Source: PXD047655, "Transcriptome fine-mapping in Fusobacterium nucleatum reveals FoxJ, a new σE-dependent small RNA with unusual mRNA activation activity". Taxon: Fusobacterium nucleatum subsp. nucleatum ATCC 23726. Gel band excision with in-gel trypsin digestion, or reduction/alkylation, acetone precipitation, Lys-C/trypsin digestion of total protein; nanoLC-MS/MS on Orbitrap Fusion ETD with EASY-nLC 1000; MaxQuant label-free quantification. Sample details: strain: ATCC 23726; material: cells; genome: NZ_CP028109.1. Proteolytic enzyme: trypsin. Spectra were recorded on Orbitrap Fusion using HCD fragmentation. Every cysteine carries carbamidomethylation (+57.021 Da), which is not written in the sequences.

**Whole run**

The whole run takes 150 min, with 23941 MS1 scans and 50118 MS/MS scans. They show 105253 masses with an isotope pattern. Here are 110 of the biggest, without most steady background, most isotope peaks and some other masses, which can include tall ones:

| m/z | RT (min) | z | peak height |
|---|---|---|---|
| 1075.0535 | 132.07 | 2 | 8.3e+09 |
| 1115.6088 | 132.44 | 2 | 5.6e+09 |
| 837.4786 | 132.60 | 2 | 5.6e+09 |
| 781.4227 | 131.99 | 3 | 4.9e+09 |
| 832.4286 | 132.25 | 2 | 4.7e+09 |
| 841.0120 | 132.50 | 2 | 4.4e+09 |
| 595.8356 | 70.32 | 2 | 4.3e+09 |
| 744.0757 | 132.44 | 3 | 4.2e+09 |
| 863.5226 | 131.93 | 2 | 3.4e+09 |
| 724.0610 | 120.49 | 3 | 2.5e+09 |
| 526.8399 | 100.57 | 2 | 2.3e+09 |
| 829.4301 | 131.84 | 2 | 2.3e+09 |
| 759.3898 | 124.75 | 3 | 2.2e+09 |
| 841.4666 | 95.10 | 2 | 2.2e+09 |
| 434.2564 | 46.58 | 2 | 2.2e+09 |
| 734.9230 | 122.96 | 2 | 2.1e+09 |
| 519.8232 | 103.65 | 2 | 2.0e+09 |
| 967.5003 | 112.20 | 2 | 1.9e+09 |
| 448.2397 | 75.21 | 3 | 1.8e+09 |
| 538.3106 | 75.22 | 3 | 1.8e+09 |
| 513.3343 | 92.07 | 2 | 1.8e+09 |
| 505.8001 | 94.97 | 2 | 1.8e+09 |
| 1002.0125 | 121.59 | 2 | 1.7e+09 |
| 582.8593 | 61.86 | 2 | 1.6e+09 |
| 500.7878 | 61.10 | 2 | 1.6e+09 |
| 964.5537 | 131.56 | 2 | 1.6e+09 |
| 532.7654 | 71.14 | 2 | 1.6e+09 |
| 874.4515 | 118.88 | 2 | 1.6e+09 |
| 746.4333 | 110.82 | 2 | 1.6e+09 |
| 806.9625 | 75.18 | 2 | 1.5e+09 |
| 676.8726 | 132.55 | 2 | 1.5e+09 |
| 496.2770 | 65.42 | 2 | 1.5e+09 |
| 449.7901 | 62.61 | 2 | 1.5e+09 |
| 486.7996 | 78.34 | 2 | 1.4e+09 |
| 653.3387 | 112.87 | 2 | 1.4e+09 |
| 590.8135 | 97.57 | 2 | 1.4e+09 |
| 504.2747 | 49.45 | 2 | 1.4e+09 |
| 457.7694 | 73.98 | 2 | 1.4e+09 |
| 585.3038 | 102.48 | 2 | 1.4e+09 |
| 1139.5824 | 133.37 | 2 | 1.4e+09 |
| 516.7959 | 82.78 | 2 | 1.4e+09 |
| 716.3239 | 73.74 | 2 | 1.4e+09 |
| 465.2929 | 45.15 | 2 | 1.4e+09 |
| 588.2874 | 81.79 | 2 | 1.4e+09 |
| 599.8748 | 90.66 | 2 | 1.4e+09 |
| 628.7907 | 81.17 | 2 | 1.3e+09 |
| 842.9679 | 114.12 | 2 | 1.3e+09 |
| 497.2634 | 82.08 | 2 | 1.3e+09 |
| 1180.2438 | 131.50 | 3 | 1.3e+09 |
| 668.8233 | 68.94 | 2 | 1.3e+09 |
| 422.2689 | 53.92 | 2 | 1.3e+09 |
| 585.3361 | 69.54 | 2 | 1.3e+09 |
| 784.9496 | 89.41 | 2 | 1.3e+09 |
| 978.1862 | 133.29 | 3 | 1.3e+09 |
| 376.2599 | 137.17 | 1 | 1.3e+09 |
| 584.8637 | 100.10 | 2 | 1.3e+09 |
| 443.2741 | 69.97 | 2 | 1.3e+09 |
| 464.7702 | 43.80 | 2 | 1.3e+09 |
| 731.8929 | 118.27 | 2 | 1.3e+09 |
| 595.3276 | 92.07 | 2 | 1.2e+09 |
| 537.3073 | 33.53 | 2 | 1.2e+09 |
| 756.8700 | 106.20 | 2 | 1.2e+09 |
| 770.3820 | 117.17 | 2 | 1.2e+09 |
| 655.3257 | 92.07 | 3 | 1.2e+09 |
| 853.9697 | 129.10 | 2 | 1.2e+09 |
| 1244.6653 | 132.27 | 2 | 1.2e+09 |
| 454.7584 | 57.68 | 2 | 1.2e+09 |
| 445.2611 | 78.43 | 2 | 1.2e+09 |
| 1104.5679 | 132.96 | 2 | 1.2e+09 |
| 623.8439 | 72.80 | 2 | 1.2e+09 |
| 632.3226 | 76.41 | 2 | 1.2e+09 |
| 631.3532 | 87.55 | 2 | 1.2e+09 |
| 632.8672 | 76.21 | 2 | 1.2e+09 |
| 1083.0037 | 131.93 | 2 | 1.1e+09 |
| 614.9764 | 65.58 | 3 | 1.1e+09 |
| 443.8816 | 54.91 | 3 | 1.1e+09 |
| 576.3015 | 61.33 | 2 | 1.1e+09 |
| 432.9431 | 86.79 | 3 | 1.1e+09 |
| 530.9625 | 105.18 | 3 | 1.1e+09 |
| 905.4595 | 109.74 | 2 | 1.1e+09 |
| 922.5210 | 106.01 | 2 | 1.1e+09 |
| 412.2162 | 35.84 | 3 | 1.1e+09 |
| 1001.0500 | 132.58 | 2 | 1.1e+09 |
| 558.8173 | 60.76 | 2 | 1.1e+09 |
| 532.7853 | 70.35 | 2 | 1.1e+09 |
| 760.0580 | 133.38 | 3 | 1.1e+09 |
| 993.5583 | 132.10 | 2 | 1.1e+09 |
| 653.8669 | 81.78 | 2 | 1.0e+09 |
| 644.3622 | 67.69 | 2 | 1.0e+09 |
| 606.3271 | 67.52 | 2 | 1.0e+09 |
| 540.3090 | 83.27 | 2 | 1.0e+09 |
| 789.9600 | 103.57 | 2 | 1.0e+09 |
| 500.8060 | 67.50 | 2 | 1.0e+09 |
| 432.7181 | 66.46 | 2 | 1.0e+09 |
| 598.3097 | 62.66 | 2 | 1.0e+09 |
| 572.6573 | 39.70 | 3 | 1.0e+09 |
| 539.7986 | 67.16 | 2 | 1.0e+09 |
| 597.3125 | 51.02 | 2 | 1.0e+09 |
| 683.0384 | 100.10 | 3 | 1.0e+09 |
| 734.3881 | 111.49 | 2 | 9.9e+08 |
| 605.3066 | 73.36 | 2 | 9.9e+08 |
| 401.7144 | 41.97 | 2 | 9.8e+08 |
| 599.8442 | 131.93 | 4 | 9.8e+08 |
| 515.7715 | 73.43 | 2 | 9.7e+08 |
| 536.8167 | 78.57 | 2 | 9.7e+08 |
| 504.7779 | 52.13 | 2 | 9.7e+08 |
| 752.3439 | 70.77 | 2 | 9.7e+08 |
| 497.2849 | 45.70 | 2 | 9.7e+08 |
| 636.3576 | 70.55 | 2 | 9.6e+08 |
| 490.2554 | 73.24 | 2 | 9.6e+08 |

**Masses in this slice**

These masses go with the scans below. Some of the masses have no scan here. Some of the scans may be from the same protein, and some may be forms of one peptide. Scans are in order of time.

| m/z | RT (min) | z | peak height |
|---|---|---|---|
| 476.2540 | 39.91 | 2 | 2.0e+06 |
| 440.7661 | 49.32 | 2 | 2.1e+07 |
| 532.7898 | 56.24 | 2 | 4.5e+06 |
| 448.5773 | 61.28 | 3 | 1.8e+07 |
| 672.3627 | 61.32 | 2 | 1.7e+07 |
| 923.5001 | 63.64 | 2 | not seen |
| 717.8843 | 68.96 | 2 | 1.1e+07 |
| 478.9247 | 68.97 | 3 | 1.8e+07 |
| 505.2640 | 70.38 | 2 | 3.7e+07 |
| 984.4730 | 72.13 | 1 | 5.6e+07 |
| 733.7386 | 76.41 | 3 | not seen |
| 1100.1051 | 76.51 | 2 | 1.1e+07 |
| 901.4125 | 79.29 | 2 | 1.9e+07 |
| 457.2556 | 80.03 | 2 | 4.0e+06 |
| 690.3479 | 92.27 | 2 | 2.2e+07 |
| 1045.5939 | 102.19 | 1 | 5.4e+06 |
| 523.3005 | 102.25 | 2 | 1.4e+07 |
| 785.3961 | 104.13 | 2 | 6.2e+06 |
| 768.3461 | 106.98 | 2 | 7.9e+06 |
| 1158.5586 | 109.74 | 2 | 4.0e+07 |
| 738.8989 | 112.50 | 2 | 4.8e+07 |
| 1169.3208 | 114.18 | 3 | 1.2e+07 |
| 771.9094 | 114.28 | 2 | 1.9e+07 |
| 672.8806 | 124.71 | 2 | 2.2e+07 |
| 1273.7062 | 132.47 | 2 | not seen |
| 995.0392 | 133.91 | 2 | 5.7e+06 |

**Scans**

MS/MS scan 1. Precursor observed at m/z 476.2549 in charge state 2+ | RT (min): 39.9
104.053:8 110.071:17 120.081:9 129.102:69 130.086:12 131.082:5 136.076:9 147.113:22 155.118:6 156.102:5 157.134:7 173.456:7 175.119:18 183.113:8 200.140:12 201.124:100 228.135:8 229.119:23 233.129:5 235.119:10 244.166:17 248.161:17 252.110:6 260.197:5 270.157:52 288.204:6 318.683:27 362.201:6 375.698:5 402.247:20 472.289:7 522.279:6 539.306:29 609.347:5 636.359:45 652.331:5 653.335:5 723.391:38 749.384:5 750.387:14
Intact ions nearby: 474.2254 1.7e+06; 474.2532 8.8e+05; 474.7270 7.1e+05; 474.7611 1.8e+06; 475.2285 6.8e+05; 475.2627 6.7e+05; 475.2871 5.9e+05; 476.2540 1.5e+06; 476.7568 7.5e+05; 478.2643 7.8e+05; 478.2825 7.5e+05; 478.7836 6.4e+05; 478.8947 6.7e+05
Candidates:
* DISPHNIR, very high, 99%
From: Site-specific recombinase, phage integrase family (HMPREF0397_1317, D5RDN2)
Fragment ions:
- y1, 175.119
- y2, 288.204
- y3, 402.247
- y4, 539.306
- y4^2+, 270.157
- y5, 636.359
- y5^2+, 318.683
- y6, 723.391
- y6^2+, 362.201
- b2, 229.119
- y4-NH3, 522.279
- a2, 201.124
- internal-NI-CO, 200.140
- internal-NI, 228.135
- internal-PH, 235.119
- internal-HN, 252.110
- immonium H, 110.071

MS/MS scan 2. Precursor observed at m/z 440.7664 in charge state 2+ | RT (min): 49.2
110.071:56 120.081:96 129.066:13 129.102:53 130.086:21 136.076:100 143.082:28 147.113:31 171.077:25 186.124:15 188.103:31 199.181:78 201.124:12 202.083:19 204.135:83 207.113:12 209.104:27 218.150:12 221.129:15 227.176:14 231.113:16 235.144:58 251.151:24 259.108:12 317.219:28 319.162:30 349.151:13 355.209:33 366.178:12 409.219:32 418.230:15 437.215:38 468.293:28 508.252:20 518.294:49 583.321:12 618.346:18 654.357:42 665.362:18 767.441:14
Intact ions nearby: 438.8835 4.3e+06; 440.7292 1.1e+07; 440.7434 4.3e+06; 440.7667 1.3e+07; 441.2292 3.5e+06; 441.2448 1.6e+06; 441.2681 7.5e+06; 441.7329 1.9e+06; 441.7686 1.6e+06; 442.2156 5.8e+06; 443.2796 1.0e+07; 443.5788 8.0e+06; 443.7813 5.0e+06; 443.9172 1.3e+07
Candidates:
* LLADLHAK, very high, 99%
From: UPF0371 protein FN1121 (FN1121, Q8REI1)
Fragment ions:
- y1, 147.113
- y2, 218.150
- y3, 355.209
- y4, 468.293
- y5, 583.321
- y6, 654.357
- y7, 767.441
- b2, 227.176
- y1-H2O, 129.102
- y1-NH3, 130.086
- y2-NH3, 201.124
- a2, 199.181
- internal-DLH, 366.178
- internal-ADLH, 437.215
- immonium H, 110.071

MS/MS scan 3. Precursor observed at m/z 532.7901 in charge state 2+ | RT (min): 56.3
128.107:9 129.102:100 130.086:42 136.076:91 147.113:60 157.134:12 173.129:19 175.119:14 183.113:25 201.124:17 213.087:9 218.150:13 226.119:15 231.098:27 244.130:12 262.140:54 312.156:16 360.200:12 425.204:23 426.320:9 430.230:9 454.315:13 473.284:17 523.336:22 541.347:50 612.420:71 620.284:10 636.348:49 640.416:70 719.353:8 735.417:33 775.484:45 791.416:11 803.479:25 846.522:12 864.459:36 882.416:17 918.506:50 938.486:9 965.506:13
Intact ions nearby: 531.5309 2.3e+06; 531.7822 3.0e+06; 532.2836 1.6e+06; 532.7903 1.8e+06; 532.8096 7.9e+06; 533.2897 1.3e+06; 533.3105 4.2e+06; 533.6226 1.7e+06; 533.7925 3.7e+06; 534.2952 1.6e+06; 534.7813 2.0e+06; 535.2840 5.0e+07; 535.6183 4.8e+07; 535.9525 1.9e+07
Candidates:
* VTEVYINAR, very high, 99%
From: Site-specific recombinase, phage integrase family (HMPREF0397_1317, D5RDN2)
Fragment ions:
- y1, 175.119
- y3, 360.200
- y4, 473.284
- y5, 636.348
- y6, 735.417
- y7, 864.459
- y8, 965.506
- b2, 201.124
- b2-H2O, 183.113
- b3-H2O, 312.156
- a2, 173.129
- immonium Y, 136.076
Probable co-eluting peptide: RALISVYDK, 2+, precursor 532.81. Ions: y1 147.113, y2 262.140, y3 425.204, b4 454.315, b5 541.347, b6 640.416, b7 803.479, b8 918.506

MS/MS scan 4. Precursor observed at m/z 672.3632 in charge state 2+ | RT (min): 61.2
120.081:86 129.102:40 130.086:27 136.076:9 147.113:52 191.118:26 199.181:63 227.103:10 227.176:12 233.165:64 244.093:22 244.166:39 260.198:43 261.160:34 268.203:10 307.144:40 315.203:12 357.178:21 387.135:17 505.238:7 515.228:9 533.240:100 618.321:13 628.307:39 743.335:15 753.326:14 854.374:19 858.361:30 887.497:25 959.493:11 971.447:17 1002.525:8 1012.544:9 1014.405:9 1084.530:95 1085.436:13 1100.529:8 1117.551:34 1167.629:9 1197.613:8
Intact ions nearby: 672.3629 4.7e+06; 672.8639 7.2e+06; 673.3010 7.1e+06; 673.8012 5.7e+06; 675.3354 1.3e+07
Candidates:
* LIDDLRENDLK, very high, 99%
From: UPF0371 protein FN1121 (FN1121, Q8REI1)
Fragment ions:
- y1, 147.113
- y2, 260.198
- y7, 887.497
- y8, 1002.525
- y9, 1117.551
- b2, 227.176
- b9, 1084.530
- b10, 1197.613
- y1-H2O, 129.102
- y1-NH3, 130.086
- y9-NH3, 1100.529
- a2, 199.181
Probable co-eluting peptide: FLACTGYPECK, 2+, precursor 673.30. Ions: b2 261.160, y2 307.144, y4 533.240, y6 753.326, y7 854.374, y8 1014.405, y9 1085.436

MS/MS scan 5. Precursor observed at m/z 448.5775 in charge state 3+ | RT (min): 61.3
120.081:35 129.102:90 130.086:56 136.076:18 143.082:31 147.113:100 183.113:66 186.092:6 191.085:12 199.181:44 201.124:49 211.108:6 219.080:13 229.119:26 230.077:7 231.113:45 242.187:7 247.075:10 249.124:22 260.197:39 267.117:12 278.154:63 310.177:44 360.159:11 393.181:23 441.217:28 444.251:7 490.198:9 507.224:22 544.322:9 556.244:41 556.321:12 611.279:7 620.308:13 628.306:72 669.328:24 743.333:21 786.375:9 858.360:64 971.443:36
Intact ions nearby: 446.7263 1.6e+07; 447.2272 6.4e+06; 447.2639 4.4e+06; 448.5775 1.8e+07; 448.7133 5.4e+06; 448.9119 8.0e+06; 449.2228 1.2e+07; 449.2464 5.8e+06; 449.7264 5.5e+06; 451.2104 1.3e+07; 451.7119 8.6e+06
Candidates:
* LIDDLRENDLK, high, 90%
From: UPF0371 protein FN1121 (FN1121, Q8REI1)
Fragment ions:
- y1, 147.113
- y2, 260.197
- y7^2+, 444.251
- y1-H2O, 129.102
- y1-NH3, 130.086
- y2-H2O, 242.187
- a2, 199.181

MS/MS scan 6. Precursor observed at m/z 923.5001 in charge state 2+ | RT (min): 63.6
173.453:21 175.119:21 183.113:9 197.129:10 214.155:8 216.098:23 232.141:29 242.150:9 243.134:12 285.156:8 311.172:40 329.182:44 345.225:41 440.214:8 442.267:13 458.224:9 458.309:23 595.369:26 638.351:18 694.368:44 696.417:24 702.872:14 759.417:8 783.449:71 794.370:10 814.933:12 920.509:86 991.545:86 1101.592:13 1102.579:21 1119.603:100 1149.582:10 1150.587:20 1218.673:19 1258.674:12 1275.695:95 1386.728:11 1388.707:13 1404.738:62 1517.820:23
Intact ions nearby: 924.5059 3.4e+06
Candidates:
* LSQLEGVQAHSTHILGR, very high, 99%
From: UPF0371 protein FN1121 (FN1121, Q8REI1)
Fragment ions:
- y1, 175.119
- y2, 232.141
- y3, 345.225
- y4, 458.309
- y5, 595.369
- y6, 696.417
- y7, 783.449
- y8, 920.509
- y9, 991.545
- y10, 1119.603
- y11, 1218.673
- y12, 1275.695
- y12^2+, 638.351
- y13, 1404.738
- y13^2+, 702.872
- y14, 1517.820
- y14^2+, 759.417
- b3, 329.182
- b4, 442.267
- b11, 1150.587
- b13, 1388.707
- y10-H2O, 1101.592
- y10-NH3, 1102.579
- y12-NH3, 1258.674
- y13-H2O, 1386.728
- y15-NH3^2+, 814.933
- b2-H2O, 183.113
- b3-H2O, 311.172
- internal-QL-CO, 214.155
- internal-SQ, 216.098
- internal-QL, 242.150
- internal-LE, 243.134
- internal-GVQ, 285.156
- internal-SQLE, 458.224

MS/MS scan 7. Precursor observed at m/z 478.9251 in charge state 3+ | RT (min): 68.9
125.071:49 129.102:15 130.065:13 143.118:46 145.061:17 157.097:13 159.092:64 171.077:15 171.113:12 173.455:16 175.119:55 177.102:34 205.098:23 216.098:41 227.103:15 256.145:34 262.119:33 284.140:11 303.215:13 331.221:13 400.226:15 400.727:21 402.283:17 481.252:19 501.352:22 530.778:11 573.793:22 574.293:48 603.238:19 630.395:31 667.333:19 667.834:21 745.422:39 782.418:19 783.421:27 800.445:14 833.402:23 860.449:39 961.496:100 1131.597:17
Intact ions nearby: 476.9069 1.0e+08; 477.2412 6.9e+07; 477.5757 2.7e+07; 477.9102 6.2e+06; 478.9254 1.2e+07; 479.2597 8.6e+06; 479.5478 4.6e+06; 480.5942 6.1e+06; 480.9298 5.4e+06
Candidates:
* VGFGITDDEVVRK, very high, 99%
From: UPF0371 protein FN1121 (FN1121, Q8REI1)
Fragment ions:
- y2, 303.215
- y3, 402.283
- y4, 501.352
- y5, 630.395
- y6, 745.422
- y7, 860.449
- y8, 961.496
- y8^2+, 481.252
- y10, 1131.597
- b2, 157.097
- a2, 129.102
- internal-GFG, 262.119

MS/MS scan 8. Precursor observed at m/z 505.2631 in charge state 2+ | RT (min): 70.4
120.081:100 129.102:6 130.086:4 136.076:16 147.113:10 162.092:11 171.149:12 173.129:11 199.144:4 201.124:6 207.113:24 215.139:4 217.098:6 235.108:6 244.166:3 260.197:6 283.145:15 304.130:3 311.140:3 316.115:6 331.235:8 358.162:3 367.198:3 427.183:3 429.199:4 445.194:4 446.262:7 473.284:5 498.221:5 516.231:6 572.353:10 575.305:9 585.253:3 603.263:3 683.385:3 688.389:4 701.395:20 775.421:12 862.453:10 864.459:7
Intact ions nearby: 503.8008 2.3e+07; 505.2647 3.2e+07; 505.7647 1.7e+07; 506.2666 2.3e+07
Candidates:
* FSSLEDAIK, very high, 99%
From: Holliday junction branch migration complex subunit RuvA (ruvA, Q8REJ7)
Fragment ions:
- y1, 147.113
- y2, 260.197
- y3, 331.235
- y4, 446.262
- y5, 575.305
- y6, 688.389
- y7, 775.421
- y8, 862.453
- b2, 235.108
- y1-H2O, 129.102
- y1-NH3, 130.086
- b2-H2O, 217.098
- b3-H2O, 304.130
- a2, 207.113
- internal-SL-CO, 173.129
- internal-SL, 201.124
- internal-EDA, 316.115
- internal-LED, 358.162
- internal-LEDA, 429.199
- internal-SLED, 445.194
- immonium F, 120.081

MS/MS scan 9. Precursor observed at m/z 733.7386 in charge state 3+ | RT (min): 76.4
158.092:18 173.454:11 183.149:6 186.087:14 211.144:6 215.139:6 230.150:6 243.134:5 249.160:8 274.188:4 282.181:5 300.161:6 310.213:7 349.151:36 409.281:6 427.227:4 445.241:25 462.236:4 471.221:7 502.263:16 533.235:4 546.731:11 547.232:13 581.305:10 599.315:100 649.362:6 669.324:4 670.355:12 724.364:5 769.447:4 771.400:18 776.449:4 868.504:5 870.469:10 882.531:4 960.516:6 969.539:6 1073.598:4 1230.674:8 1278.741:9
Candidates:
* NAYIETTKPIVVVTAPGPGSGK, very high, 99%
From: UPF0371 protein FN1121 (FN1121, Q8REI1)
Fragment ions:
- y5, 445.241
- y6, 502.263
- y7, 599.315
- y7^2+, 300.161
- y8, 670.355
- y9, 771.400
- y10, 870.469
- y11, 969.539
- y14, 1278.741
- b2, 186.087
- b3, 349.151
- b4, 462.236
- b11, 1230.674
- y5-H2O, 427.227
- y7-H2O, 581.305
- a2, 158.092
- internal-PI-CO, 183.149
- internal-PI, 211.144
- internal-IE-CO, 215.139
- internal-TK, 230.150
- internal-IE, 243.134
- internal-PIV, 310.213
- internal-PIVV, 409.281

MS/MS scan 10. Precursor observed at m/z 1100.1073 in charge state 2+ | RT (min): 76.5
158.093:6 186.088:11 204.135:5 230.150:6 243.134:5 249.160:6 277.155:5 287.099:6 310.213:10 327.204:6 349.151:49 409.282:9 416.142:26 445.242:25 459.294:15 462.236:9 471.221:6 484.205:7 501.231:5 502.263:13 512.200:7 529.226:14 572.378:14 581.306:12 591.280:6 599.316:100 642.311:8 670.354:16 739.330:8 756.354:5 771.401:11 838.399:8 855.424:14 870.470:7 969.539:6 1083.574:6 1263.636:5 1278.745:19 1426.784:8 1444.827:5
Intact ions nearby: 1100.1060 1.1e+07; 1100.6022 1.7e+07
The same neutral mass as scan 9, at another charge and at about the same time. Recurring here: scan 9's y5, y6, y7, y8, y9, y10, y11 and y14.
Candidates:
* NAYIETTKPIVVVTAPGPGSGK, very high, 99%
From: UPF0371 protein FN1121 (FN1121, Q8REI1)
Fragment ions:
- y2, 204.135
- y5, 445.242
- y6, 502.263
- y7, 599.316
- y8, 670.354
- y9, 771.401
- y10, 870.470
- y11, 969.539
- y14, 1278.745
- b2, 186.088
- b3, 349.151
- b4, 462.236
- b5, 591.280
- y7-H2O, 581.306
- a2, 158.093
- internal-TK, 230.150
- internal-IE, 243.134
- internal-YI-CO, 249.160
- internal-YI, 277.155
- internal-PIV, 310.213
- internal-TKP, 327.204
- internal-PIVV, 409.282

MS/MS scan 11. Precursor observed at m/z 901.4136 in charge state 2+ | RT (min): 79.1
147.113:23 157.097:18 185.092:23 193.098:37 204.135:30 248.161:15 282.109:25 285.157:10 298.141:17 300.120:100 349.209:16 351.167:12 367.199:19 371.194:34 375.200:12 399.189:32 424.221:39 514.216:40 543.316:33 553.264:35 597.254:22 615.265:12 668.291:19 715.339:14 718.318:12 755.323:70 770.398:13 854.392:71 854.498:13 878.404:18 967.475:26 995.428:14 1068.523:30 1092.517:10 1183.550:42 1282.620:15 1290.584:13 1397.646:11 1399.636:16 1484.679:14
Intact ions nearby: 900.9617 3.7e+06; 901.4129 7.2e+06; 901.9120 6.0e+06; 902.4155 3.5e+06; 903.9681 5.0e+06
Candidates:
* GYPSDVDTIVSDEGYGK, very high, 99%
From: UPF0371 protein FN1121 (FN1121, Q8REI1)
Fragment ions:
- y1, 147.113
- y2, 204.135
- y3, 367.199
- y4, 424.221
- y5, 553.264
- y6, 668.291
- y7, 755.323
- y8, 854.392
- y9, 967.475
- y10, 1068.523
- y11, 1183.550
- y12, 1282.620
- y13, 1397.646
- y14, 1484.679
- a2, 193.098
- internal-PS-CO, 157.097
- internal-PS, 185.092
- internal-PSD-H2O, 282.109
- internal-PSD, 300.120
- internal-PSDV, 399.189
- internal-PSDVD, 514.216
- internal-PSDVDT, 615.265

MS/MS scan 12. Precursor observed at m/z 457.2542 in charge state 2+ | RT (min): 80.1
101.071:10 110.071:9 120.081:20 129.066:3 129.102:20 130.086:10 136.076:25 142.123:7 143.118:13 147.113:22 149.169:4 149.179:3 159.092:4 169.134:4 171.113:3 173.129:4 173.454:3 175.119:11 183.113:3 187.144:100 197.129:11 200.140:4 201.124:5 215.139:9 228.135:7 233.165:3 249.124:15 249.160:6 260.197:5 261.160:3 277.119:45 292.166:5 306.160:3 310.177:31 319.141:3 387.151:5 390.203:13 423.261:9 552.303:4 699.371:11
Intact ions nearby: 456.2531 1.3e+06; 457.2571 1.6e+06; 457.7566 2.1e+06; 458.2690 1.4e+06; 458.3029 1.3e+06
Candidates:
* TIFEIYK, high, 95%
From: Site-specific recombinase, phage integrase family (HMPREF0397_1317, D5RDN2)
Fragment ions:
- y1, 147.113
- y2, 310.177
- y3, 423.261
- y4, 552.303
- y5, 699.371
- b2, 215.139
- y1-H2O, 129.102
- y1-NH3, 130.086
- y2-H2O, 292.166
- b2-H2O, 197.129
- a2, 187.144
- internal-IF-CO, 233.165
- internal-FE-CO, 249.124
- internal-IF, 261.160
- internal-FE, 277.119
- internal-IFE, 390.203
- immonium F, 120.081
- immonium Y, 136.076

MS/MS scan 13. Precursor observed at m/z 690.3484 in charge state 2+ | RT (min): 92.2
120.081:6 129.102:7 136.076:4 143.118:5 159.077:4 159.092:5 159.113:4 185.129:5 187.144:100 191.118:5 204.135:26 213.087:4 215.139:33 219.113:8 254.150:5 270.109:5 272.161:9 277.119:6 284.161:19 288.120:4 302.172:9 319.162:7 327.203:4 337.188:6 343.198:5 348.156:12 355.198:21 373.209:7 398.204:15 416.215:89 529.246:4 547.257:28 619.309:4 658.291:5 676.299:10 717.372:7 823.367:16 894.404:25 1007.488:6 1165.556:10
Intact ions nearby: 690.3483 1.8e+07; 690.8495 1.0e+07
Candidates:
* TLSAIAFEMPDGK, very high, 99%
From: UPF0371 protein FN1121 (FN1121, Q8REI1)
Fragment ions:
- y2, 204.135
- y3, 319.162
- y4, 416.215
- y5, 547.257
- y6, 676.299
- y7, 823.367
- y8, 894.404
- y9, 1007.488
- y11, 1165.556
- b2, 215.139
- b3, 302.172
- b4, 373.209
- y1-H2O, 129.102
- y4-H2O, 398.204
- y5-H2O, 529.246
- y6-H2O, 658.291
- b3-H2O, 284.161
- b4-H2O, 355.198
- a2, 187.144
- internal-SA, 159.077
- internal-AI, 185.129
- internal-AF-CO, 191.118
- internal-PD, 213.087
- internal-AF, 219.113
- internal-LSA-H2O, 254.150
- internal-PDG, 270.109
- internal-LSA, 272.161
- internal-FE, 277.119
- internal-SAIA, 343.198
- internal-AFE, 348.156
- immonium F, 120.081

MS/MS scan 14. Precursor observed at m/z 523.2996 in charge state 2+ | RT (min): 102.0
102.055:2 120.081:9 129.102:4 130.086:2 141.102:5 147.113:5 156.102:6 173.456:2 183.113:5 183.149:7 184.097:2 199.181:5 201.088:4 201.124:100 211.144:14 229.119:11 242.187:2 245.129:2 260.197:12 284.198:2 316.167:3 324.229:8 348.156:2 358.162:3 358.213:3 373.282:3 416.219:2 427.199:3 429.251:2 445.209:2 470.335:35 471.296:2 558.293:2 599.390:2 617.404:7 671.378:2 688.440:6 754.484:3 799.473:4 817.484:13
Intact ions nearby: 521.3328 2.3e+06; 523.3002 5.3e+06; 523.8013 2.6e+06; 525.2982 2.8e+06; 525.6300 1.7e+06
Candidates:
* DIEAFPLLK, very high, 99%
From: UPF0371 protein FN1121 (FN1121, Q8REI1)
Fragment ions:
- y1, 147.113
- y2, 260.197
- y3, 373.282
- y4, 470.335
- y5, 617.404
- y6, 688.440
- y7, 817.484
- b2, 229.119
- b3, 358.162
- y1-H2O, 129.102
- y1-NH3, 130.086
- y2-H2O, 242.187
- y7-H2O, 799.473
- a2, 201.124
- internal-PL-CO, 183.149
- internal-EA, 201.088
- internal-PL, 211.144
- internal-FP, 245.129
- internal-AFP, 316.167
- internal-PLL, 324.229
- internal-EAF, 348.156
- internal-FPL, 358.213
- internal-AFPL, 429.251
- internal-EAFP, 445.209
- internal-FPLL, 471.296
- immonium E, 102.055
- immonium F, 120.081

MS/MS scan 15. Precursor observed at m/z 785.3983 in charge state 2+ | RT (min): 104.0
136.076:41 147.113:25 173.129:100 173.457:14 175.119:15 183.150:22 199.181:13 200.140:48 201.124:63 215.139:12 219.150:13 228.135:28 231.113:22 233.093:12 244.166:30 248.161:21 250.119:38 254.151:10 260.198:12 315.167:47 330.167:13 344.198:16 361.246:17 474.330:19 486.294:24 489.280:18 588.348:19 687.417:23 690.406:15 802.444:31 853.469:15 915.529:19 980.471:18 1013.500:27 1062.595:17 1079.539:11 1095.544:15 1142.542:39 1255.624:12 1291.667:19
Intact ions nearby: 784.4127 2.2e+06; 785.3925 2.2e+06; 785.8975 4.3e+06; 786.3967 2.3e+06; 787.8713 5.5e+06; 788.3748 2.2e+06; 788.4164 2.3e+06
Candidates:
* SLNIECYSELLTK, very high, 99%
From: Bacterial RNA polymerase, alpha chain domain protein (HMPREF0397_1792, D5RF07)
Fragment ions:
- y1, 147.113
- y2, 248.161
- y3, 361.246
- y4, 474.330
- y6, 690.406
- y7, 853.469
- y8, 1013.500
- y9, 1142.542
- y10, 1255.624
- b2, 201.124
- b3, 315.167
- a2, 173.129
- internal-LN-CO, 200.140
- internal-LT, 215.139
- internal-LN, 228.135
- internal-SEL, 330.167
- immonium Y, 136.076
Probable co-eluting peptide: NYNNFLDVVSLNR, 2+, precursor 784.40. Ions: y1 175.119, y4 489.280, y5 588.348, y6 687.417, y7 802.444, y8 915.529, y9 1062.595

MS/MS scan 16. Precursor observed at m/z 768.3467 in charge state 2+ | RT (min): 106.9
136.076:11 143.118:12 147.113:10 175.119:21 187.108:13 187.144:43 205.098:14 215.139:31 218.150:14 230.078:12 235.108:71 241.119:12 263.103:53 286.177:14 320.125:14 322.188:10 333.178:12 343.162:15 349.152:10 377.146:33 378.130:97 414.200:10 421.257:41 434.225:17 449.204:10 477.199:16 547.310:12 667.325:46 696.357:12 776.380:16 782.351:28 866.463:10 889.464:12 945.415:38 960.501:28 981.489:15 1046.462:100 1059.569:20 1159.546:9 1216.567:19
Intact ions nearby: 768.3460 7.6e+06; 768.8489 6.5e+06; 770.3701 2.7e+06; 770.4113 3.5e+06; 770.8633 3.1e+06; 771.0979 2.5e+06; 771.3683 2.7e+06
Candidates:
* GDFGITYDMDVFR, very high, 98%
From: UPF0371 protein FN1121 (FN1121, Q8REI1)
Fragment ions:
- y1, 175.119
- y2, 322.188
- y3, 421.257
- y5, 667.325
- y6, 782.351
- y7, 945.415
- y8, 1046.462
- y9, 1159.546
- y10, 1216.567
- b3, 320.125
- b4, 377.146
- a4, 349.152
- immonium Y, 136.076
Probable co-eluting peptide: DFDVVAINDLTDAK, 2+, precursor 768.38. Ions: y1 147.113, y2 218.150, b2 263.103, y3 333.178, b3 378.130, y4 434.225, b4 477.199, y5 547.310, y7 776.380, y8 889.464, y9 960.501, y10 1059.569

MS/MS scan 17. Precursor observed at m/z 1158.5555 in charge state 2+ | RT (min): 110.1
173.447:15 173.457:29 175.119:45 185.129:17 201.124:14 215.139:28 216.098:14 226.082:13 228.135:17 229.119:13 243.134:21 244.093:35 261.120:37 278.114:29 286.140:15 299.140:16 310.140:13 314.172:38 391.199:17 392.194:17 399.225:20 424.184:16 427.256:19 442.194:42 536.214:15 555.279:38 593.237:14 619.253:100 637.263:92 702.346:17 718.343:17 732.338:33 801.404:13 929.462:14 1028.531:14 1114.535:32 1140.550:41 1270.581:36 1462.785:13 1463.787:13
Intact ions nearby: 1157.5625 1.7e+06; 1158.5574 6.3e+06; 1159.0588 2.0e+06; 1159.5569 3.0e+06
Candidates:
* LGIDVTSDQVFPTENLYYNQ, high, 90%
From: UPF0371 protein FN1121 (FN1121, Q8REI1)
Fragment ions:
- y2, 261.120
- y3, 424.184
- b4, 399.225
- b8, 801.404
- b9, 929.462
- b10, 1028.531
- y2-NH3, 244.093
- y10-H2O, 1270.581

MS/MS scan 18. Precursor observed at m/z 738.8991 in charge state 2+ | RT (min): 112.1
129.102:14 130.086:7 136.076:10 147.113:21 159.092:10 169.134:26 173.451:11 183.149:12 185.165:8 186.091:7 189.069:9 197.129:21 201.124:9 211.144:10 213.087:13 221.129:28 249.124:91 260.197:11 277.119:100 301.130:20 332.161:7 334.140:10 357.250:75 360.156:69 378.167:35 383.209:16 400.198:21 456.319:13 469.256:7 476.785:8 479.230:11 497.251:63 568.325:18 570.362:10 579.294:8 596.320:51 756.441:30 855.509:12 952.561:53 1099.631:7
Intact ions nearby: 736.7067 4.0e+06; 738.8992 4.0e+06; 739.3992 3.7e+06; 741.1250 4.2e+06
Candidates:
* FETFPVWNVPLK, very high, 99%
From: UPF0371 protein FN1121 (FN1121, Q8REI1)
Fragment ions:
- y1, 147.113
- y2, 260.197
- y3, 357.250
- y4, 456.319
- y5, 570.362
- y6, 756.441
- y7, 855.509
- y8, 952.561
- y8^2+, 476.785
- y9, 1099.631
- b2, 277.119
- b3, 378.167
- y1-H2O, 129.102
- y1-NH3, 130.086
- b3-H2O, 360.156
- a2, 249.124
- internal-PV-CO, 169.134
- internal-PL-CO, 183.149
- internal-PV, 197.129
- internal-PL, 211.144
- internal-WN, 301.130
- internal-PVW, 383.209
- internal-VWN, 400.198
- internal-PVWN, 497.251
- internal-PVWNV, 596.320
- immonium W, 159.092

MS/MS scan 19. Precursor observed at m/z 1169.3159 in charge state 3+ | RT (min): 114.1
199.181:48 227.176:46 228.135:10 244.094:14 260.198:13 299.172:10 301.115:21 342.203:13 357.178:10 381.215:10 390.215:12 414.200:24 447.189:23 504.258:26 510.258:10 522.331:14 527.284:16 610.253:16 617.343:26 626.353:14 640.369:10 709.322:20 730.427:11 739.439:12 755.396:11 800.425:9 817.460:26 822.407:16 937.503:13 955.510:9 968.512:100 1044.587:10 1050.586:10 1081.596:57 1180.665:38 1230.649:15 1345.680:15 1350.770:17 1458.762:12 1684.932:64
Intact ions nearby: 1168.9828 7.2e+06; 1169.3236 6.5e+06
Candidates:
* DIAGIVGIASDKSTVANNSGATITLQGIKSTGIFGK isolated at M+1, very low, 35%
* DIAGIVGIASDKSTVANNSGATITLQ[+0.9840]GIKSTGIFGK, very low, 10%
From: Autotransporter domain-containing protein (DNF10_07270, A0A323TUB9), if the peptide is right
Fragment ions (best match):
- b4, 357.178
- b7, 626.353
- b8, 739.439

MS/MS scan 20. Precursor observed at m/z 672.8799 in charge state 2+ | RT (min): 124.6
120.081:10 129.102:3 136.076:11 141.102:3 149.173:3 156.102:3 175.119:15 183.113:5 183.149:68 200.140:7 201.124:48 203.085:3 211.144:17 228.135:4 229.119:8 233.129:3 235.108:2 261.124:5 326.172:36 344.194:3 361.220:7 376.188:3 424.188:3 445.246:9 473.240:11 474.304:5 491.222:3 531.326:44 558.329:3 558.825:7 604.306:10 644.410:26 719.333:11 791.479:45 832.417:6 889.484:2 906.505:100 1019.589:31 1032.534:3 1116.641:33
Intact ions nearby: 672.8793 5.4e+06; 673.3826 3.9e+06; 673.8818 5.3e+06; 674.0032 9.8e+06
Candidates:
* DIPIDFLGLSVR, very high, 99%
From: Bacterial RNA polymerase, alpha chain domain protein (HMPREF0397_1792, D5RF07)
Fragment ions:
- y1, 175.119
- y3, 361.220
- y4, 474.304
- y5, 531.326
- y6, 644.410
- y7, 791.479
- y8, 906.505
- y9, 1019.589
- y10, 1116.641
- y10^2+, 558.825
- b2, 229.119
- b3, 326.172
- y3-NH3, 344.194
- y8-NH3, 889.484
- y8-NH3^2+, 445.246
- a2, 201.124
- internal-IP-CO, 183.149
- internal-IP, 211.144
- internal-IDF, 376.188
- internal-PIDF, 473.240
- immonium F, 120.081
Probable co-eluting peptide: MAITPYYFSLIDLNSDR, 3+, precursor 673.67. Ions: b2 203.085, y4 491.222, y5 604.306, y6 719.333, y7 832.417, y9 1032.534

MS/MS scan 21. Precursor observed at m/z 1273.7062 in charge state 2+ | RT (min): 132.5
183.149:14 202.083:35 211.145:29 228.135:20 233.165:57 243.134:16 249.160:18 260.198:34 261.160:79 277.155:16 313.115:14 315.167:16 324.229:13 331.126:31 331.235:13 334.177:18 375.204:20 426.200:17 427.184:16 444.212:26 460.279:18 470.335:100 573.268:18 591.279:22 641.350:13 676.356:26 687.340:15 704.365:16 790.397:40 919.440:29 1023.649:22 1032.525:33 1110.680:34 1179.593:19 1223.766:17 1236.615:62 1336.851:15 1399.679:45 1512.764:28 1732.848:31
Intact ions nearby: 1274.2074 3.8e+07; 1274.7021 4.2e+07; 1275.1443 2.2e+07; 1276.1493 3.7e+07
Candidates:
* YLSNFDDELLLISPTILEPIIK, high, 90%
From: UPF0371 protein FN1121 (FN1121, Q8REI1)
Fragment ions:
- y2, 260.198
- y4, 470.335
- y9, 1023.649
- y10, 1110.680
- y11, 1223.766
- y12, 1336.851
- b2, 277.155
- a2, 249.160
- internal-LSN, 315.167
- internal-PII, 324.229

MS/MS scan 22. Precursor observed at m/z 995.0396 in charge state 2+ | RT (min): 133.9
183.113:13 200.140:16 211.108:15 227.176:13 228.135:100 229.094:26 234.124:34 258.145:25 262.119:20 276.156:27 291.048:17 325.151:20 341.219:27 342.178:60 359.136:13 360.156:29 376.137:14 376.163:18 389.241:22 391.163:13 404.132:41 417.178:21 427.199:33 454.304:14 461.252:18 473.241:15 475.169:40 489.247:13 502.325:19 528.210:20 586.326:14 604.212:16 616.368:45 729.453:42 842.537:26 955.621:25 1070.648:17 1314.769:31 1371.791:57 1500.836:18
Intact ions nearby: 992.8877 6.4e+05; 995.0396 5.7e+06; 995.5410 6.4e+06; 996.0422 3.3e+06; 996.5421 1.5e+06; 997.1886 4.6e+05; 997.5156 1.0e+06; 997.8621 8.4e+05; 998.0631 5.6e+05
Candidates:
* LNNFEGPFDLLLNLIEK, very high, 99%
From: Segregation and condensation protein A (HMPREF0397_0618, D5RBN3)
Fragment ions:
- y2, 276.156
- y3, 389.241
- y4, 502.325
- y5, 616.368
- y6, 729.453
- y7, 842.537
- y8, 955.621
- y9, 1070.648
- y11, 1314.769
- y12, 1371.791
- y13, 1500.836
- b2, 228.135
- b3, 342.178
- b4, 489.247
- y2-H2O, 258.145
- b2-NH3, 211.108
- b3-NH3, 325.151
- a2, 200.140
- a4, 461.252
- internal-LL, 227.176
- internal-NN, 229.094
- internal-NF-CO, 234.124
- internal-NF, 262.119
- internal-LLN, 341.219
- internal-PFD, 360.156
- internal-NNF, 376.163
- internal-NFE, 391.163
- internal-GPFD, 417.178
- internal-LLLN, 454.304
- internal-PFDL, 473.241
- internal-PFDLL, 586.326

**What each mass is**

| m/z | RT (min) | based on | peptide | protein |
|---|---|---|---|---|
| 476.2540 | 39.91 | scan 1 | DISPHNIR | Site-specific recombinase, phage integrase family (D5RDN2) |
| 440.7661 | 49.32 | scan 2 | LLADLHAK | FN1121 |
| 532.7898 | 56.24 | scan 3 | VTEVYINAR | Site-specific recombinase, phage integrase family (D5RDN2) |
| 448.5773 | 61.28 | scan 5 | LIDDLRENDLK | FN1121 |
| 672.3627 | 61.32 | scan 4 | LIDDLRENDLK | FN1121 |
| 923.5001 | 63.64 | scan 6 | LSQLEGVQAHSTHILGR | FN1121 |
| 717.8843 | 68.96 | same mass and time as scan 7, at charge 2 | VGFGITDDEVVRK | FN1121 |
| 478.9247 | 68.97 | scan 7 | VGFGITDDEVVRK | FN1121 |
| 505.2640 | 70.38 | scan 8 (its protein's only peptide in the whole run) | FSSLEDAIK | ruvA (rests on one peptide) |
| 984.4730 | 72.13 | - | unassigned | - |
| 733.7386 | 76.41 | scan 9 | NAYIETTKPIVVVTAPGPGSGK | FN1121 |
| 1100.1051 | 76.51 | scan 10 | NAYIETTKPIVVVTAPGPGSGK | FN1121 |
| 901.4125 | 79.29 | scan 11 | GYPSDVDTIVSDEGYGK | FN1121 |
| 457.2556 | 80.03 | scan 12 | TIFEIYK | Site-specific recombinase, phage integrase family (D5RDN2) |
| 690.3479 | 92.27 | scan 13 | TLSAIAFEMPDGK | FN1121 |
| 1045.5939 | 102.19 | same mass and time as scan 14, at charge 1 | DIEAFPLLK | FN1121 |
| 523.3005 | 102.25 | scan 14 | DIEAFPLLK | FN1121 |
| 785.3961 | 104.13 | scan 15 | SLNIECYSELLTK | Bacterial RNA polymerase, alpha chain domain protein (D5RF07) |
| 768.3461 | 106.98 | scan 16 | GDFGITYDMDVFR | FN1121 |
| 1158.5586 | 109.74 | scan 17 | LGIDVTSDQVFPTENLYYNQ | FN1121 |
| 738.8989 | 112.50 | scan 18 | FETFPVWNVPLK | FN1121 |
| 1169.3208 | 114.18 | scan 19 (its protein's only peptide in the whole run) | DIAGIVGIASDKSTVANNSGATITLQGIKSTGIFGK isolated at M+1 (only a guess) | Autotransporter domain-containing protein (A0A323TUB9), if the peptide is right (rests on one peptide) |
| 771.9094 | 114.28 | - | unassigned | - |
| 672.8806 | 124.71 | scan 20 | DIPIDFLGLSVR | Bacterial RNA polymerase, alpha chain domain protein (D5RF07) |
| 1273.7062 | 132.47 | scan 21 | YLSNFDDELLLISPTILEPIIK | FN1121 |
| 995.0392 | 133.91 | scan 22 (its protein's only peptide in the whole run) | LNNFEGPFDLLLNLIEK | Segregation and condensation protein A (D5RBN3) (rests on one peptide) |

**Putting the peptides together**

- Scans 1, 3 and 12: 3 peptides of Site-specific recombinase, phage integrase family (HMPREF0397_1317, D5RDN2). These scans cover residues 36-42, 276-283 and 311-319 of its 338 residues.
- Scans 2, 4, 5, 6, 7, 9, 10, 11, 13, 14, 16, 17, 18 and 21: 12 peptides of UPF0371 protein FN1121 (FN1121, Q8REI1). These scans cover residues 36-43, 83-106, 143-181, 204-215, 253-261, 285-297, 367-379, 402-423, 462-478 and 487-506 of its 506 residues.
- Scans 15 and 20: 2 peptides of Bacterial RNA polymerase, alpha chain domain protein (HMPREF0397_1792, D5RF07). These scans cover residues 112-124 and 161-172 of its 979 residues.